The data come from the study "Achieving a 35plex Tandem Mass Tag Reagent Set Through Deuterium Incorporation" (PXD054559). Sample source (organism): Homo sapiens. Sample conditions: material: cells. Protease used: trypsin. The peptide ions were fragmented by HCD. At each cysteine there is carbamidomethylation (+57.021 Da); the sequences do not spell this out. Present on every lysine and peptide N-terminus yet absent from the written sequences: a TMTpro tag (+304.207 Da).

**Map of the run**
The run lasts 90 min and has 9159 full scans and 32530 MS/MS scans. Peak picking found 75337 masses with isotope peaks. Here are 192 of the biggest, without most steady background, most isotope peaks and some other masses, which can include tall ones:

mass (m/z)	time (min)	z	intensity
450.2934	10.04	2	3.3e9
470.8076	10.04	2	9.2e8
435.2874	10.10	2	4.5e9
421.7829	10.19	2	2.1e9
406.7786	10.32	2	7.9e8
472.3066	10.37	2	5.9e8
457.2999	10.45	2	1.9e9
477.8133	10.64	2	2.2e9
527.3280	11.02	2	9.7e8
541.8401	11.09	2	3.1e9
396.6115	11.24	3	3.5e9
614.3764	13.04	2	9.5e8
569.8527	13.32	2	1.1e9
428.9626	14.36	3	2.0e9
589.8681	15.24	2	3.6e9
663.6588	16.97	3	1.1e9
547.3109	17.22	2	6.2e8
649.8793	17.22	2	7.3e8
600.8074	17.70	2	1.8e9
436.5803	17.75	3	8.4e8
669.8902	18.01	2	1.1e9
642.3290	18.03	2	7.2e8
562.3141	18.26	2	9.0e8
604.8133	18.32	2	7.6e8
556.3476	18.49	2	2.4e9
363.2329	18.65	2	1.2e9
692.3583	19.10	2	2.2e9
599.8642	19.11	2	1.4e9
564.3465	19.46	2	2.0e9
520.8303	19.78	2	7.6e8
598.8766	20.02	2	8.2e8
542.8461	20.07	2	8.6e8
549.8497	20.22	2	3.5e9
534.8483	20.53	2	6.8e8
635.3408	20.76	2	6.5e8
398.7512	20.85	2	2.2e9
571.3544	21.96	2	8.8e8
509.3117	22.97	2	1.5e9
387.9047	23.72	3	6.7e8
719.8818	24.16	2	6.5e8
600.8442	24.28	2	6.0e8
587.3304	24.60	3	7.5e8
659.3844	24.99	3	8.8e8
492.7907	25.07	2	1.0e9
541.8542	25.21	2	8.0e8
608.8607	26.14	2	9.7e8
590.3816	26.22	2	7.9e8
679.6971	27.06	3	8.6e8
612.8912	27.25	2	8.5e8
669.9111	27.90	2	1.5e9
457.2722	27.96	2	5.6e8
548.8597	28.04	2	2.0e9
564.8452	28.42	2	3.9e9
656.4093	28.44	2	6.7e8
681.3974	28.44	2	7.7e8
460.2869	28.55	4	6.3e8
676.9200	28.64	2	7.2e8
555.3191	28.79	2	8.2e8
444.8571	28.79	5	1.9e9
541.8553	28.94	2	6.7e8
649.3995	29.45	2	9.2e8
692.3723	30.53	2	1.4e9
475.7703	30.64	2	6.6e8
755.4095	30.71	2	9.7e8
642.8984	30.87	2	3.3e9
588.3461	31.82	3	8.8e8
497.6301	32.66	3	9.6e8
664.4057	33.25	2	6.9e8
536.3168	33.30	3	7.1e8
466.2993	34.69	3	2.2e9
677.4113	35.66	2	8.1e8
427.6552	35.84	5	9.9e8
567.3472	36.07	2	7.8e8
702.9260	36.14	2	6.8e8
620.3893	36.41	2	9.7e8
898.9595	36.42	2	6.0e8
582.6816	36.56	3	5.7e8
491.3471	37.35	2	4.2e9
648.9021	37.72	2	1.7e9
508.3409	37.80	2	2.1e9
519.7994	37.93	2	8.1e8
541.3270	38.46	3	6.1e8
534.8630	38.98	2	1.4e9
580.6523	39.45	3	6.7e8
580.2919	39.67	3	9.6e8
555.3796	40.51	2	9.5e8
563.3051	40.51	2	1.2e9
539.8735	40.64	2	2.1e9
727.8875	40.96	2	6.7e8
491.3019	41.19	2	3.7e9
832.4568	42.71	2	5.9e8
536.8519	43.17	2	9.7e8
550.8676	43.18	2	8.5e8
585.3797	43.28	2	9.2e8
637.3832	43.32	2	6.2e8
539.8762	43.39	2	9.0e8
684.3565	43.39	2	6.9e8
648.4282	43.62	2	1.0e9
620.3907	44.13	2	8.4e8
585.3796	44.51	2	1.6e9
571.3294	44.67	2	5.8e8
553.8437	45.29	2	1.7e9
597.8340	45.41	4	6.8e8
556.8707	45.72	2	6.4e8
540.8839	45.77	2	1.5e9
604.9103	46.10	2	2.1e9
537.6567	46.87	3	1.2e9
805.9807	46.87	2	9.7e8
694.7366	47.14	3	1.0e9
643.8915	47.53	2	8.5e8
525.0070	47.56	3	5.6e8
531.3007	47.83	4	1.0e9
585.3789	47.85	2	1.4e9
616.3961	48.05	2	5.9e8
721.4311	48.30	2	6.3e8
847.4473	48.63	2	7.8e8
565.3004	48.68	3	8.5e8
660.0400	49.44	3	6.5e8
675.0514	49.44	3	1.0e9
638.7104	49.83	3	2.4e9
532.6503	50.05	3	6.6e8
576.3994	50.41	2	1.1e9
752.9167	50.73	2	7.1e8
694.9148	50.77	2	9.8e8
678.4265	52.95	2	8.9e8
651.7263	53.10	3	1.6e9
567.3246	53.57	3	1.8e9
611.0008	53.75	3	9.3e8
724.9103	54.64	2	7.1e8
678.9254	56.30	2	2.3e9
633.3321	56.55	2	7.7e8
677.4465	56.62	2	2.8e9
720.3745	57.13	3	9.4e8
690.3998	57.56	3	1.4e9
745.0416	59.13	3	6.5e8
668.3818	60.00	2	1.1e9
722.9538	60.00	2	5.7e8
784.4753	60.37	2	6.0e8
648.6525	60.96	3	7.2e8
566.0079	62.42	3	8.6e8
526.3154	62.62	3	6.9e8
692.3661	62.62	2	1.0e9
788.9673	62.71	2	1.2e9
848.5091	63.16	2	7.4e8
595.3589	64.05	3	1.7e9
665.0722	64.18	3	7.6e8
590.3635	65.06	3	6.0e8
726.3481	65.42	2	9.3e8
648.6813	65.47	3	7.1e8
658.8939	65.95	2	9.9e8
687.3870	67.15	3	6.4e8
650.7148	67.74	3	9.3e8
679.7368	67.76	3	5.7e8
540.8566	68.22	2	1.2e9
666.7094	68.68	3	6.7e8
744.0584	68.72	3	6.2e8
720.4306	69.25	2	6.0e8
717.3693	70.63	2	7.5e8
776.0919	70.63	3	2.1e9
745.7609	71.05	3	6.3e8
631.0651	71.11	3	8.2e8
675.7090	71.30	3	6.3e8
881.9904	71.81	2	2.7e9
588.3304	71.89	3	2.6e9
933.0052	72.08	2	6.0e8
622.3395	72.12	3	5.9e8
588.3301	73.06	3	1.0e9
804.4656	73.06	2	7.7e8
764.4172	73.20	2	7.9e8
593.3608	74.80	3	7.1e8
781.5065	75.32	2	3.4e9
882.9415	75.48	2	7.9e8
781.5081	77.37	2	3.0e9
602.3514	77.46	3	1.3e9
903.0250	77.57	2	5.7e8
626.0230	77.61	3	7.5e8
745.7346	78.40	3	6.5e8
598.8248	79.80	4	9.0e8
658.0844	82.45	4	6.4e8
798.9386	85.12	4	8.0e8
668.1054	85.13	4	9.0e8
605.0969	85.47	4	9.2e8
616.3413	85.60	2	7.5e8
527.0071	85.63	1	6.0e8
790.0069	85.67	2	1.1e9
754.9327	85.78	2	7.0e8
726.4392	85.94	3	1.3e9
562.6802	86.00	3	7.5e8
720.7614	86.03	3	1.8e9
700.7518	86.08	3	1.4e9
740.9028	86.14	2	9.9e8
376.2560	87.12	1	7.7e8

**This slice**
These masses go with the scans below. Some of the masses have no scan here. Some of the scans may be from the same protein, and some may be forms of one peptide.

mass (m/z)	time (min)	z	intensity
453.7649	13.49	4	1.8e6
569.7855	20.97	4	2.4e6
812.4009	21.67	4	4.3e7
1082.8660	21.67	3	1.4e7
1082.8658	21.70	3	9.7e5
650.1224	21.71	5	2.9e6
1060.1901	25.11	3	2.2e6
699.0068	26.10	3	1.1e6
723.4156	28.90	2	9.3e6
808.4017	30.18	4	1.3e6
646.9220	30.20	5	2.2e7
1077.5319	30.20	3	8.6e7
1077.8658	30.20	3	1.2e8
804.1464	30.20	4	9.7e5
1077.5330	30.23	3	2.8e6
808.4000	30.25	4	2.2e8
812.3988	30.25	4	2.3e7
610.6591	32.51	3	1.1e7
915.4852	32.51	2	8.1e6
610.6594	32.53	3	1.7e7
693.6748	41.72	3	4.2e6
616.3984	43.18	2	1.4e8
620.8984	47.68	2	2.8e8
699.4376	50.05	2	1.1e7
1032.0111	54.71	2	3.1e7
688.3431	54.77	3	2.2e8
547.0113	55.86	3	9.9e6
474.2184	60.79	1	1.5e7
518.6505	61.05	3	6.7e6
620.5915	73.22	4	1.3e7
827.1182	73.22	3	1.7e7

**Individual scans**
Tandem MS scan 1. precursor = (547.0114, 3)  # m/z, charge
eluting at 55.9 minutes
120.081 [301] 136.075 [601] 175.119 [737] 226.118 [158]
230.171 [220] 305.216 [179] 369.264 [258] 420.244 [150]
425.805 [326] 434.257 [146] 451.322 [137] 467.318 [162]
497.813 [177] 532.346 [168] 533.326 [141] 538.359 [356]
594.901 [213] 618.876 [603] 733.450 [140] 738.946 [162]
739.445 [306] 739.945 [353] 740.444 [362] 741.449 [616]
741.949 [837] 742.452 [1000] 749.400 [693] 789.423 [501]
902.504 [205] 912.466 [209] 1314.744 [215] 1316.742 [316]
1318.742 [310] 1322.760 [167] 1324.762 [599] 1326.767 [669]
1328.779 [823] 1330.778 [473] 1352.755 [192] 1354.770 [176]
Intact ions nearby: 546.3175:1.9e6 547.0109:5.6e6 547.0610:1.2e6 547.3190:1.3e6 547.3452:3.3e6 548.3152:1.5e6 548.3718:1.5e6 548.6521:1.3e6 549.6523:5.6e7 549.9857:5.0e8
Possible sequences:
  KLPQLFER, probability 99%
From: Adenylate cyclase type 9 (ADCY9, O60503)
Explained peaks: 175.12 (y1) | 226.12 (y3++) | 789.42 (y6) | 902.50 (y7) | 369.26 (b1++) | 425.81 (b2++) | 538.36 (b4++) | 594.90 (b5++) | 120.08 (immonium F) | 305.22 (tag ion)

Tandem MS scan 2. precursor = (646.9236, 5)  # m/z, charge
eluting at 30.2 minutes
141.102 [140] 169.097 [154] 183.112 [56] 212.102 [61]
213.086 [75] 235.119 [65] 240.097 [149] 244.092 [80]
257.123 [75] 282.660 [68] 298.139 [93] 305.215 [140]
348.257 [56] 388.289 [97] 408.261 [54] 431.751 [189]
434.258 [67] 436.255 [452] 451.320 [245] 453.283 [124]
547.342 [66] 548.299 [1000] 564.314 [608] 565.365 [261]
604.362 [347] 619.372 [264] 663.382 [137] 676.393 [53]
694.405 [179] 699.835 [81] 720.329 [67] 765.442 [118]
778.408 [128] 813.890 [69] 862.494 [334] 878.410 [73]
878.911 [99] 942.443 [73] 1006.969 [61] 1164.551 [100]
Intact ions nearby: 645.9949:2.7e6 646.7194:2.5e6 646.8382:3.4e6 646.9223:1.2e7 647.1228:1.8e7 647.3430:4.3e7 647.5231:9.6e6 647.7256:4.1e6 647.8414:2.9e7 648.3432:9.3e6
Possible sequences:
  MQVDQEEPHVEEQQQQTPAENK, probability 99%
From: Heat shock 70 kDa protein 4 (HSPA4, P34932)
Explained peaks: 451.32 (y1) | 565.37 (y2) | 694.41 (y3) | 765.44 (y4) | 862.49 (y5) | 431.75 (y5++) | 436.26 (b1) | 564.31 (b2) | 663.38 (b3) | 778.41 (b4) | 1164.55 (b7) | 699.84 (b9++) | 813.89 (b11++) | 878.41 (b12++) | 942.44 (b13++) | 676.39 (y3-H2O) | 408.26 (a1) | 141.10 (int(PA-CO)) | 169.10 (int(PA)) | 235.12 (int(PH)) | 244.09 (int(DQ)) | 257.12 (int(QQ)) | 298.14 (int(PAE)) | 720.33 (int(PHVEEQ)) | 305.22 (tag ion) | 878.91 (b12++ isotope)

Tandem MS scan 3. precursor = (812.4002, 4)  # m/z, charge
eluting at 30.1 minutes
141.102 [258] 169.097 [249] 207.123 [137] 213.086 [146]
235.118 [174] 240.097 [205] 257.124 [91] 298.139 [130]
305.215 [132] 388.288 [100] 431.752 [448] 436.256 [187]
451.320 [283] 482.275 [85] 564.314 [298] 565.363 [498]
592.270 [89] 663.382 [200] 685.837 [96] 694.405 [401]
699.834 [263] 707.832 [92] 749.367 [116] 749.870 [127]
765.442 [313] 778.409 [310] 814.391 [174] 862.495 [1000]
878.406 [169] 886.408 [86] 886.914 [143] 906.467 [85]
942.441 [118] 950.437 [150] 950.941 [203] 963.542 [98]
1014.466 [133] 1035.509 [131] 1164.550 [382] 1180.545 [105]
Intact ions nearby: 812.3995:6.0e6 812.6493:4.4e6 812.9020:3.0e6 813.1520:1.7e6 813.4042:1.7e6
Compared with scan 2, this peptide measures about 15.99 Da heavier. Recurring here: scan 2's b4, b7, y1, y2, y3, y4, y5 and y5++. Moved by the same mass, divided by the ion's charge: that scan's b9++ to 707.83, b12++ to 886.41, b13++ to 950.44.
Possible sequences:
  MQVDQEEPH(ox)VEEQQQQTPAENK, probability 70%
  MQVDQEEP(ox)HVEEQQQQTPAENK, probability 25%
From: Heat shock 70 kDa protein 4 (HSPA4, P34932)
Explained peaks under the best match: 451.32 (y1) | 565.36 (y2) | 694.41 (y3) | 765.44 (y4) | 862.50 (y5) | 431.75 (y5++) | 963.54 (y6) | 482.28 (y6++) | 436.26 (b1) | 564.31 (b2) | 663.38 (b3) | 778.41 (b4) | 906.47 (b5) | 1035.51 (b6) | 1164.55 (b7) | 707.83 (b9++) | 886.41 (b12++) | 950.44 (b13++) | 1014.47 (b14++) | 141.10 (int(PA-CO)) | 169.10 (int(PA)) | 257.12 (int(QQ)) | 298.14 (int(PAE)) | 305.22 (tag ion) | 886.91 (b12++ isotope) | 950.94 (b13++ isotope)

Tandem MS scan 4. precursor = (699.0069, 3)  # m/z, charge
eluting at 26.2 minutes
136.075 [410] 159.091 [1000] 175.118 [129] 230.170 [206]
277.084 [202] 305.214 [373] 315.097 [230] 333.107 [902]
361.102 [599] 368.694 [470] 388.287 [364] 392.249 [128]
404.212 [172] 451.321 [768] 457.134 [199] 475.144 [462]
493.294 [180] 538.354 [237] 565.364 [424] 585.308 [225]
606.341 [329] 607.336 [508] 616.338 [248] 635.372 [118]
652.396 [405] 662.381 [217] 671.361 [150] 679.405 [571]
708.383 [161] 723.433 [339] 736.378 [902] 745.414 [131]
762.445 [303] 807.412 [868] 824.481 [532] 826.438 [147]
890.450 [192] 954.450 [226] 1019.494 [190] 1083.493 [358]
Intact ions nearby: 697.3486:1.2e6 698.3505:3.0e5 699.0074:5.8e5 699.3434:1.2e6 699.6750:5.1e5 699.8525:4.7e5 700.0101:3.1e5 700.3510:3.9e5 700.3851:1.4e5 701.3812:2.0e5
Possible sequences:
  STNEAM(ox)EWM(ox)NNK, probability 99%
From: Heat shock 70 kDa protein 4 (HSPA4, P34932)
Explained peaks: 451.32 (y1) | 565.36 (y2) | 679.41 (y3) | 826.44 (y4) | 392.25 (b1) | 493.29 (b2) | 607.34 (b3) | 736.38 (b4) | 807.41 (b5) | 954.45 (b6) | 1083.49 (b7) | 662.38 (y3-NH3) | 762.45 (y4-CH4SO) | 890.45 (b6-CH4SO) | 1019.49 (b7-CH4SO) | 708.38 (a4) | 277.08 (int(M(ox)E)) | 159.09 (immonium W) | 305.21 (tag ion)

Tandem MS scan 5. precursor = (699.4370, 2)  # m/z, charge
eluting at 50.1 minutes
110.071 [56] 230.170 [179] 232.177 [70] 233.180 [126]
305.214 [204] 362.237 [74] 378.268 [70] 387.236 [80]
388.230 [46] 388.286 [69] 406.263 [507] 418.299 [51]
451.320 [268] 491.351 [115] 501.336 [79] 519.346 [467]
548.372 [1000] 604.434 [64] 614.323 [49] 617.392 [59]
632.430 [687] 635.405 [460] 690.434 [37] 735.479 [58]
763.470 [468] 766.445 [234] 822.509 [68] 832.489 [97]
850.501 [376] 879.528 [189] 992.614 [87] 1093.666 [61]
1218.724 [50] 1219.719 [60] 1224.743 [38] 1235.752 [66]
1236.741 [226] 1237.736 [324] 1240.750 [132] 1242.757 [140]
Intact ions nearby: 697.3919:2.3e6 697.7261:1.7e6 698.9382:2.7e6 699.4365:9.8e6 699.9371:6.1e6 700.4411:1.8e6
Possible sequences:
  TILMSPK, probability 99%
From: ATP-dependent RNA helicase DHX33 (DHX33, Q9H6R0)
Explained peaks: 451.32 (y1) | 548.37 (y2) | 635.41 (y3) | 766.45 (y4) | 879.53 (y5) | 992.61 (y6) | 406.26 (b1) | 519.35 (b2) | 632.43 (b3) | 763.47 (b4) | 850.50 (b5) | 617.39 (y3-H2O) | 501.34 (b2-H2O) | 832.49 (b5-H2O) | 378.27 (a1) | 491.35 (a2) | 604.43 (a3) | 735.48 (a4) | 822.51 (a5) | 690.43 (prec-H2O++) | 305.21 (tag ion)

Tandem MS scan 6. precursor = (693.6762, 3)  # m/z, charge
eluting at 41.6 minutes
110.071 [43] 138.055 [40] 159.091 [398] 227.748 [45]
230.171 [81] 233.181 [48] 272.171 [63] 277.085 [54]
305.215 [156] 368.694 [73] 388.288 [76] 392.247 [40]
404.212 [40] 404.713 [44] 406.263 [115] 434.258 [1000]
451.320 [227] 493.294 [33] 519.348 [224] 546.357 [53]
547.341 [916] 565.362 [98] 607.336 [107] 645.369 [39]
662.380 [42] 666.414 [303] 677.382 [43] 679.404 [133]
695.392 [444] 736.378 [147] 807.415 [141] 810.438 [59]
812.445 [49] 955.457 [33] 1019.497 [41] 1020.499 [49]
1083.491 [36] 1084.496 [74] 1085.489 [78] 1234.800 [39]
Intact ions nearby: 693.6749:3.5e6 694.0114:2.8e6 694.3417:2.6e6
Against scan 4, this peptide measures about 15.99 Da lighter. The peaks in common include scan 4's b2, b3, b4, b5, b7, y1, y2 and y3. Shifted by that mass: that scan's y4 to 810.44.
Possible sequences:
  STNEAM(ox)EWMNNK, probability 99%
From: Heat shock 70 kDa protein 4 (HSPA4, P34932)
Explained peaks: 451.32 (y1) | 565.36 (y2) | 679.40 (y3) | 810.44 (y4) | 392.25 (b1) | 493.29 (b2) | 607.34 (b3) | 736.38 (b4) | 807.42 (b5) | 1083.49 (b7) | 662.38 (y3-NH3) | 1019.50 (b7-CH4SO) | 159.09 (immonium W) | 305.22 (tag ion) | 1020.50 (b7-CH4SO isotope)

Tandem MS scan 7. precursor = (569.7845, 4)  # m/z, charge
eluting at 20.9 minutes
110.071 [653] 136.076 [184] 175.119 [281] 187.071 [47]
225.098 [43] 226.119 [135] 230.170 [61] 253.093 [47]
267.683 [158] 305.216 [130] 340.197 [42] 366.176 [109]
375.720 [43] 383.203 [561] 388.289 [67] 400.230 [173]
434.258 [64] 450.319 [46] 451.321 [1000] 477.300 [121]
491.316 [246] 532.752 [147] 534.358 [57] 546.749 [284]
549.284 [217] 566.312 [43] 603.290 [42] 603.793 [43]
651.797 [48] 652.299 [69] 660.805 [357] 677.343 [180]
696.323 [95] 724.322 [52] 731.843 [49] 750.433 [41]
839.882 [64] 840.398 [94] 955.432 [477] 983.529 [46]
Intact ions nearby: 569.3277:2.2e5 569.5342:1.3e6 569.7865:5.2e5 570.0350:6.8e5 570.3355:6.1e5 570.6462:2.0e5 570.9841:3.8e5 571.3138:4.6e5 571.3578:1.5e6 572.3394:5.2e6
Possible sequences:
  EDQYDHLDAADM(ox)TK, probability 90%
From: Heat shock 70 kDa protein 4 (HSPA4, P34932)
Explained peaks: 451.32 (y1) | 434.26 (b1) | 549.28 (b2) | 677.34 (b3) | 840.40 (b4) | 955.43 (b5) | 546.75 (b6++) | 603.29 (b7++) | 660.81 (b8++) | 696.32 (b9++) | 731.84 (b10++) | 534.36 (y2-H2O) | 267.68 (y2-H2O++) | 750.43 (y4-CH4SO) | 651.80 (b8-H2O++) | 187.07 (int(DA)) | 225.10 (int(DH-CO)) | 253.09 (int(DH)) | 366.18 (int(DHL)) | 110.07 (immonium H) | 136.08 (immonium Y) | 305.22 (tag ion) | 603.79 (b7++ isotope) | 652.30 (b8-H2O++ isotope)

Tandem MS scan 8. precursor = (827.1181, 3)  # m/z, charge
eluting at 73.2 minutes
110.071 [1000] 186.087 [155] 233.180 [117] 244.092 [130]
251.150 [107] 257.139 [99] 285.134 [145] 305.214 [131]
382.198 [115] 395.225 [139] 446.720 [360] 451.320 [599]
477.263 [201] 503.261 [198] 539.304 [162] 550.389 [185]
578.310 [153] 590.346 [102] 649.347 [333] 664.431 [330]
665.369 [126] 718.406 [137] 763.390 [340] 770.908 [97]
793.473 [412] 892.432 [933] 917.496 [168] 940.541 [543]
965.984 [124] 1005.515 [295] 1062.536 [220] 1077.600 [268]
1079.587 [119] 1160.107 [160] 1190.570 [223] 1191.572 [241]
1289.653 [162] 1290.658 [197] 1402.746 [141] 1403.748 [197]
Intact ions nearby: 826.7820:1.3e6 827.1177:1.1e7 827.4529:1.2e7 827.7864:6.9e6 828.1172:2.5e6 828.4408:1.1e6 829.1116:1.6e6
Possible sequences:
  GDTANEIGQVLHFENVK, probability 99%
From: Serpin B5 (SERPINB5, P36952)
Explained peaks: 451.32 (y1) | 550.39 (y2) | 664.43 (y3) | 793.47 (y4) | 940.54 (y5) | 1077.60 (y6) | 539.30 (y6++) | 477.26 (b2) | 578.31 (b3) | 649.35 (b4) | 763.39 (b5) | 892.43 (b6) | 1005.52 (b7) | 1062.54 (b8) | 1289.65 (b10) | 1402.75 (b11) | 186.09 (int(AN)) | 244.09 (int(NE)) | 251.15 (int(LH)) | 257.14 (int(HF-CO)) | 285.13 (int(HF)) | 110.07 (immonium H) | 305.21 (tag ion) | 1290.66 (b10 isotope) | 1403.75 (b11 isotope)

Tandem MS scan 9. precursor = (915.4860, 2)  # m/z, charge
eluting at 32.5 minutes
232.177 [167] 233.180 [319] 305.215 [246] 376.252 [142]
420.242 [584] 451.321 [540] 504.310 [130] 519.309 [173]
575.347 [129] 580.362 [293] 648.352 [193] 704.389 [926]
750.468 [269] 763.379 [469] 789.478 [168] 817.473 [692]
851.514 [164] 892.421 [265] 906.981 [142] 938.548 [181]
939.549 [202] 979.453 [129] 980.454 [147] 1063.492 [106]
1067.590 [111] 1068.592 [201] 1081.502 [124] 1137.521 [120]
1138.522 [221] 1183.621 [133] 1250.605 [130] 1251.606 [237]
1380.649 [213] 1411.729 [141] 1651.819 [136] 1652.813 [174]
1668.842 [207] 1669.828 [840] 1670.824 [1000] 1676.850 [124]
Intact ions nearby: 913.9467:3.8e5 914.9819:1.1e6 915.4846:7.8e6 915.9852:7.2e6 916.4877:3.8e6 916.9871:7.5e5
Possible sequences:
  DVEDESTGLEK, probability 99%
From: Serpin B5 (SERPINB5, P36952)
Explained peaks: 451.32 (y1) | 580.36 (y2) | 750.47 (y4) | 851.51 (y5) | 938.55 (y6) | 1067.59 (y7) | 420.24 (b1) | 519.31 (b2) | 648.35 (b3) | 763.38 (b4) | 892.42 (b5) | 979.45 (b6) | 1137.52 (b8) | 1250.61 (b9) | 305.22 (tag ion) | 939.55 (y6 isotope) | 980.45 (b6 isotope)

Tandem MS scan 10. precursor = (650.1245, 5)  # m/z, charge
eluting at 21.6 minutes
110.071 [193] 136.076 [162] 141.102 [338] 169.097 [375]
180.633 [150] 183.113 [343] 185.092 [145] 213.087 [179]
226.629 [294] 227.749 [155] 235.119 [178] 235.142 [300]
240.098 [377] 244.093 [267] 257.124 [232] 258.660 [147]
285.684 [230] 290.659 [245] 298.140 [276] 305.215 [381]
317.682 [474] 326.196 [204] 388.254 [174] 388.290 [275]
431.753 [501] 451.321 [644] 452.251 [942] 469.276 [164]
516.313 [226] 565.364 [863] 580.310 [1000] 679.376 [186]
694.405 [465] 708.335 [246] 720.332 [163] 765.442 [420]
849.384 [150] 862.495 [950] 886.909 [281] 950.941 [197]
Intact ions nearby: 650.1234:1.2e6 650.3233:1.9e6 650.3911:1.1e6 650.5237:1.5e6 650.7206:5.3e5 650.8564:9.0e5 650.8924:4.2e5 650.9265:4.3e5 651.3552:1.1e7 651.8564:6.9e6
Against scan 2, this peptide measures about 16.00 Da heavier. Shared peaks include scan 2's y1, y2, y3, y4, y5 and y5++. Shifted by that mass: that scan's b1 to 452.25, b2 to 580.31, b3 to 679.38.
Possible sequences:
  M(ox)QVDQEEPHVEEQQQQTPAENK, probability 90%
From: Heat shock 70 kDa protein 4 (HSPA4, P34932)
Explained peaks: 451.32 (y1) | 565.36 (y2) | 694.41 (y3) | 765.44 (y4) | 862.50 (y5) | 431.75 (y5++) | 452.25 (b1) | 580.31 (b2) | 679.38 (b3) | 516.31 (b2-CH4SO) | 141.10 (int(PA-CO)) | 169.10 (int(PA)) | 235.12 (int(PH)) | 244.09 (int(DQ)) | 257.12 (int(QQ)) | 298.14 (int(PAE)) | 720.33 (int(PHVEEQ)) | 110.07 (immonium H) | 305.22 (tag ion)

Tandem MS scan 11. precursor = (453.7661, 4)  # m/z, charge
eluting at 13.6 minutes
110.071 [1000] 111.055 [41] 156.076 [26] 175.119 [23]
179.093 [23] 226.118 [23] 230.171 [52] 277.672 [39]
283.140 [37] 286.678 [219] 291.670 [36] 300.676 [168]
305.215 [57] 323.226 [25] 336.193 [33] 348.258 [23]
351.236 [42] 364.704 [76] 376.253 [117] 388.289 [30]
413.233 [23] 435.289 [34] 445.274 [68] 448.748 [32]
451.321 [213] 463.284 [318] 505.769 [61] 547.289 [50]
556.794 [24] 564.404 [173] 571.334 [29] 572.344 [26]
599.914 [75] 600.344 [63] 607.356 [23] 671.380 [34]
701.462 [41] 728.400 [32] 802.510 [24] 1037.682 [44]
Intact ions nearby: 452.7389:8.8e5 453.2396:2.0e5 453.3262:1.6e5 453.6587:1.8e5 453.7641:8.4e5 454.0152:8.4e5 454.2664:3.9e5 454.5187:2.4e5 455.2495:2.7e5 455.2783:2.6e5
Possible sequences:
  ASHAGPANTHLK, probability 99%
From: Homer protein homolog 2 (HOMER2, Q9NSB8)
Explained peaks: 451.32 (y1) | 564.40 (y2) | 701.46 (y3) | 351.24 (y3++) | 802.51 (y4) | 571.33 (y8++) | 376.25 (b1) | 463.28 (b2) | 600.34 (b3) | 300.68 (b3++) | 671.38 (b4) | 336.19 (b4++) | 728.40 (b5) | 364.70 (b5++) | 413.23 (b6++) | 448.75 (b7++) | 505.77 (b8++) | 445.27 (b2-H2O) | 291.67 (b3-H2O++) | 547.29 (b9-H2O++) | 348.26 (a1) | 435.29 (a2) | 572.34 (a3) | 226.12 (int(AGP)) | 283.14 (int(PAN)) | 110.07 (immonium H) | 305.22 (tag ion)

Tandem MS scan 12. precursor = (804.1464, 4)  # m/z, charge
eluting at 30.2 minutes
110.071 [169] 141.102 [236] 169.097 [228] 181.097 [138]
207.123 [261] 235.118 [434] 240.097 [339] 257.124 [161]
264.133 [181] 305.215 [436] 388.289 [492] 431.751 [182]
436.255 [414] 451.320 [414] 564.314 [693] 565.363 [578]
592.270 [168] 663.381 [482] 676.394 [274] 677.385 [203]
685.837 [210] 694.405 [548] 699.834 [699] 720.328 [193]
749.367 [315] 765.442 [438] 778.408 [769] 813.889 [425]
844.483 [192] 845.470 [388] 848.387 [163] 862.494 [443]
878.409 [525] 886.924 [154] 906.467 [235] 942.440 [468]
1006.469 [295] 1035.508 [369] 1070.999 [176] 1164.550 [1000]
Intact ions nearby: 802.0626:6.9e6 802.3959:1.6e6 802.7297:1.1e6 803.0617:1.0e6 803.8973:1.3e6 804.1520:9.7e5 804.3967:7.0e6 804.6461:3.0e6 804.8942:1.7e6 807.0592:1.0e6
Possible sequences: unknown

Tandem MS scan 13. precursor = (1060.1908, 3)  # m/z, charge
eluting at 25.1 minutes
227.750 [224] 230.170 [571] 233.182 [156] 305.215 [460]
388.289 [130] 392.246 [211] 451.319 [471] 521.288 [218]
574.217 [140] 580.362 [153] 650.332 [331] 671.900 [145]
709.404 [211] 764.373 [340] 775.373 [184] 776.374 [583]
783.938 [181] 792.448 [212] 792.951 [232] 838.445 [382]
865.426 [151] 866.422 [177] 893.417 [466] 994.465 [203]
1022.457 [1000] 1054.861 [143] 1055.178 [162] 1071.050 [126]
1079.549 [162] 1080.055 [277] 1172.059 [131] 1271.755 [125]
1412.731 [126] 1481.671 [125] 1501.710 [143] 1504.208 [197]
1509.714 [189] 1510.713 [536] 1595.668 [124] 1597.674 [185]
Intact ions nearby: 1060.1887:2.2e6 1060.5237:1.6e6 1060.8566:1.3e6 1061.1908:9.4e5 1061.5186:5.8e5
Possible sequences:
  SEENEEPMETDQNAKEEEK, probability 99%
From: Heat shock 70 kDa protein 4 (HSPA4, P34932)
Explained peaks: 451.32 (y1) | 580.36 (y2) | 709.40 (y3) | 838.45 (y4) | 792.45 (y8++) | 392.25 (b1) | 521.29 (b2) | 650.33 (b3) | 764.37 (b4) | 893.42 (b5) | 1022.46 (b6) | 1595.67 (b11) | 783.94 (y8-NH3++) | 865.43 (a5) | 994.47 (a6) | 574.22 (int(PMETD)) | 305.22 (tag ion) | 792.95 (y8++ isotope)

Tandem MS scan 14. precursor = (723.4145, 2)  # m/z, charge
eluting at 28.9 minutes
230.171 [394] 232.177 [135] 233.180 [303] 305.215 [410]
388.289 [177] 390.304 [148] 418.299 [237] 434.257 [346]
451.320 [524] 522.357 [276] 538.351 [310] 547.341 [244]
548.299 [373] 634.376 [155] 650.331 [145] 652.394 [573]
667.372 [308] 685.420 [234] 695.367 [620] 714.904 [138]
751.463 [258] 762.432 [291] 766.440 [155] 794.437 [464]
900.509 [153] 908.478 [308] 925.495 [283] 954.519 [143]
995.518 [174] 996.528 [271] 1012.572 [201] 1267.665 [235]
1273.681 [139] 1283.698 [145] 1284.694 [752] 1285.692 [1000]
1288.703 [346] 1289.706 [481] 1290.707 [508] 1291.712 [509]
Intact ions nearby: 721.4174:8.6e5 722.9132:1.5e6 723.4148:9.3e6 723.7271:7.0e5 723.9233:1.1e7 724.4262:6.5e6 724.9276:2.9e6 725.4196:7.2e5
Possible sequences:
  ENFVNSK, probability 99%
From: ATP-dependent RNA helicase DHX33 (DHX33, Q9H6R0)
Explained peaks: 451.32 (y1) | 538.35 (y2) | 652.39 (y3) | 751.46 (y4) | 1012.57 (y6) | 434.26 (b1) | 548.30 (b2) | 695.37 (b3) | 794.44 (b4) | 908.48 (b5) | 995.52 (b6) | 667.37 (a3) | 766.44 (a4) | 714.90 (prec-NH3++) | 305.22 (tag ion)

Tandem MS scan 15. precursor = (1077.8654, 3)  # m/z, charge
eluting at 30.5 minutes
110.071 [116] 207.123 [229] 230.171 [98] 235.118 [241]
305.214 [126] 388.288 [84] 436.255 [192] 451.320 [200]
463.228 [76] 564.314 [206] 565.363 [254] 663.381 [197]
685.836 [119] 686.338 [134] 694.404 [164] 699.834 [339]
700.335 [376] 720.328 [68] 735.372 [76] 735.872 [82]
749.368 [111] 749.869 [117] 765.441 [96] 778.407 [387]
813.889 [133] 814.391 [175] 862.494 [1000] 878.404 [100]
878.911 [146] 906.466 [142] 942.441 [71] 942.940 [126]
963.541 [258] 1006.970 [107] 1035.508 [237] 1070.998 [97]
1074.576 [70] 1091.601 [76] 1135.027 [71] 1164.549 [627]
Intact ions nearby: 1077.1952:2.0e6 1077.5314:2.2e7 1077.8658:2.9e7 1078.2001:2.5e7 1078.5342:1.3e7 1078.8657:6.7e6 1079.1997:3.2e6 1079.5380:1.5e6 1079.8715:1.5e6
Possible sequences:
  MQVDQEEPHVEEQQ(deam)QQTPAENK, probability 50%
  MQVDQEEPHVEEQQQQTPAENK via the M+1 peak, probability 20%
  MQVDQEEPHVEEQ(deam)QQQTPAENK, probability 15%
  MQVDQEEPHVEEQQQ(deam)QTPAENK, probability 10%
From: Heat shock 70 kDa protein 4 (HSPA4, P34932)
Explained peaks under the best match: 451.32 (y1) | 565.36 (y2) | 694.40 (y3) | 765.44 (y4) | 862.49 (y5) | 963.54 (y6) | 1091.60 (y7) | 436.26 (b1) | 564.31 (b2) | 663.38 (b3) | 778.41 (b4) | 906.47 (b5) | 1035.51 (b6) | 1164.55 (b7) | 699.83 (b9++) | 749.37 (b10++) | 813.89 (b11++) | 878.40 (b12++) | 942.44 (b13++) | 1006.97 (b14++) | 1071.00 (b15++) | 1135.03 (b16++) | 1074.58 (y7-NH3) | 207.12 (int(PH-CO)) | 235.12 (int(PH)) | 463.23 (int(EPHV)) | 720.33 (int(PHVEEQ)) | 110.07 (immonium H) | 305.21 (tag ion) | 700.34 (b9++ isotope) | 749.87 (b10++ isotope) | 814.39 (b11++ isotope) | 878.91 (b12++ isotope) | 942.94 (b13++ isotope)

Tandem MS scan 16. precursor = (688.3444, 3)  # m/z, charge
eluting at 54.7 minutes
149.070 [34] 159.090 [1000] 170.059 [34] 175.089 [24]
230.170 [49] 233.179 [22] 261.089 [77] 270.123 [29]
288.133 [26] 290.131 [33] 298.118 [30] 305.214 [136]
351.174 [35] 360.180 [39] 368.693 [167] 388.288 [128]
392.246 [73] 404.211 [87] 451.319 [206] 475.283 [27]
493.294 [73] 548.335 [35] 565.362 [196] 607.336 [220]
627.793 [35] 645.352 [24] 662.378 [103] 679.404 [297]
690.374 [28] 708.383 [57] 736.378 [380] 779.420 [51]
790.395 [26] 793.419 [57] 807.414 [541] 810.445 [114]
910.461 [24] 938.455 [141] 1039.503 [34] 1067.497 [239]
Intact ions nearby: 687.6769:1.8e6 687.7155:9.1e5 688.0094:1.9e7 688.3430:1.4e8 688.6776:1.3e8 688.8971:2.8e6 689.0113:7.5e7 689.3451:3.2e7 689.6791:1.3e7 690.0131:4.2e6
Against scan 6, the neutral mass is about 16.00 Da lighter. Recurring here: scan 6's b2, b3, b4, b5, y1, y2, y3 and y4. Shifted by that mass: that scan's b7 to 1067.50.
Possible sequences:
  STNEAMEWMNNK, probability 99%
From: Heat shock 70 kDa protein 4 (HSPA4, P34932)
Explained peaks: 451.32 (y1) | 565.36 (y2) | 679.40 (y3) | 810.45 (y4) | 392.25 (b1) | 493.29 (b2) | 607.34 (b3) | 736.38 (b4) | 807.41 (b5) | 938.46 (b6) | 1067.50 (b7) | 548.34 (y2-NH3) | 662.38 (y3-NH3) | 793.42 (y4-NH3) | 475.28 (b2-H2O) | 790.40 (b5-NH3) | 708.38 (a4) | 779.42 (a5) | 910.46 (a6) | 1039.50 (a7) | 261.09 (int(ME)) | 159.09 (immonium W) | 305.21 (tag ion)

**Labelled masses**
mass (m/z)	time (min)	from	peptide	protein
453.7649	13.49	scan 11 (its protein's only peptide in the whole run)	ASHAGPANTHLK	HOMER2 (rests on one peptide)
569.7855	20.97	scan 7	EDQYDHLDAADM(ox)TK	HSPA4
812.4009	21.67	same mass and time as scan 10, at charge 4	M(ox)QVDQEEPHVEEQQQQTPAENK	HSPA4
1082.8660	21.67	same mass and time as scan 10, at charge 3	M(ox)QVDQEEPHVEEQQQQTPAENK	HSPA4
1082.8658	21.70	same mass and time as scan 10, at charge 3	M(ox)QVDQEEPHVEEQQQQTPAENK	HSPA4
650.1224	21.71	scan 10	M(ox)QVDQEEPHVEEQQQQTPAENK	HSPA4
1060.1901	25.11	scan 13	SEENEEPMETDQNAKEEEK	HSPA4
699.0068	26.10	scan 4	STNEAM(ox)EWM(ox)NNK	HSPA4
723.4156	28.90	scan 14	ENFVNSK	DHX33
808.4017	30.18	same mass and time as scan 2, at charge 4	MQVDQEEPHVEEQQQQTPAENK	HSPA4
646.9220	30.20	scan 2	MQVDQEEPHVEEQQQQTPAENK	HSPA4
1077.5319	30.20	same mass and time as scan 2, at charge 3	MQVDQEEPHVEEQQQQTPAENK	HSPA4
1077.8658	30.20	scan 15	MQVDQEEPHVEEQQ(deam)QQTPAENK (modification uncertain)	HSPA4
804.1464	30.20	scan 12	unknown	-
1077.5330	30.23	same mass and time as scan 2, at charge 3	MQVDQEEPHVEEQQQQTPAENK	HSPA4
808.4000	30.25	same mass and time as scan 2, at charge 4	MQVDQEEPHVEEQQQQTPAENK	HSPA4
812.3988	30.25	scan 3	MQVDQEEPH(ox)VEEQQQQTPAENK (site uncertain)	HSPA4
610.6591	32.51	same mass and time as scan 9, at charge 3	DVEDESTGLEK	SERPINB5
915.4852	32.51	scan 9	DVEDESTGLEK	SERPINB5
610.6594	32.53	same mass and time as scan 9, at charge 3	DVEDESTGLEK	SERPINB5
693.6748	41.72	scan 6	STNEAM(ox)EWMNNK	HSPA4
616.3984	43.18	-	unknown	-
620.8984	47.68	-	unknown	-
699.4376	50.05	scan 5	TILMSPK	DHX33
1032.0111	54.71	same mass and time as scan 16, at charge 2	STNEAMEWMNNK	HSPA4
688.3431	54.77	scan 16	STNEAMEWMNNK	HSPA4
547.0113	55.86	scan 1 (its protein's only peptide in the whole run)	KLPQLFER	ADCY9 (rests on one peptide)
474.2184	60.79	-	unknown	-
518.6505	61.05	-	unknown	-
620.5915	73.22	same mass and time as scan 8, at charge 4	GDTANEIGQVLHFENVK	SERPINB5
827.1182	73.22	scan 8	GDTANEIGQVLHFENVK	SERPINB5

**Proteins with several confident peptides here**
- Scans 2, 3, 4, 6, 7, 10, 13, 15 and 16: 4 peptides of Heat shock 70 kDa protein 4 (HSPA4, P34932). These scans cover residues 503-543, 720-733 and 737-748 of its 840 residues.
- Scans 5 and 14: 2 peptides of ATP-dependent RNA helicase DHX33 (DHX33, Q9H6R0). These scans cover residues 509-515 and 581-587 of its 707 residues.
- Scans 8 and 9: 2 peptides of Serpin B5 (SERPINB5, P36952). These scans cover residues 48-64 and 235-245 of its 375 residues.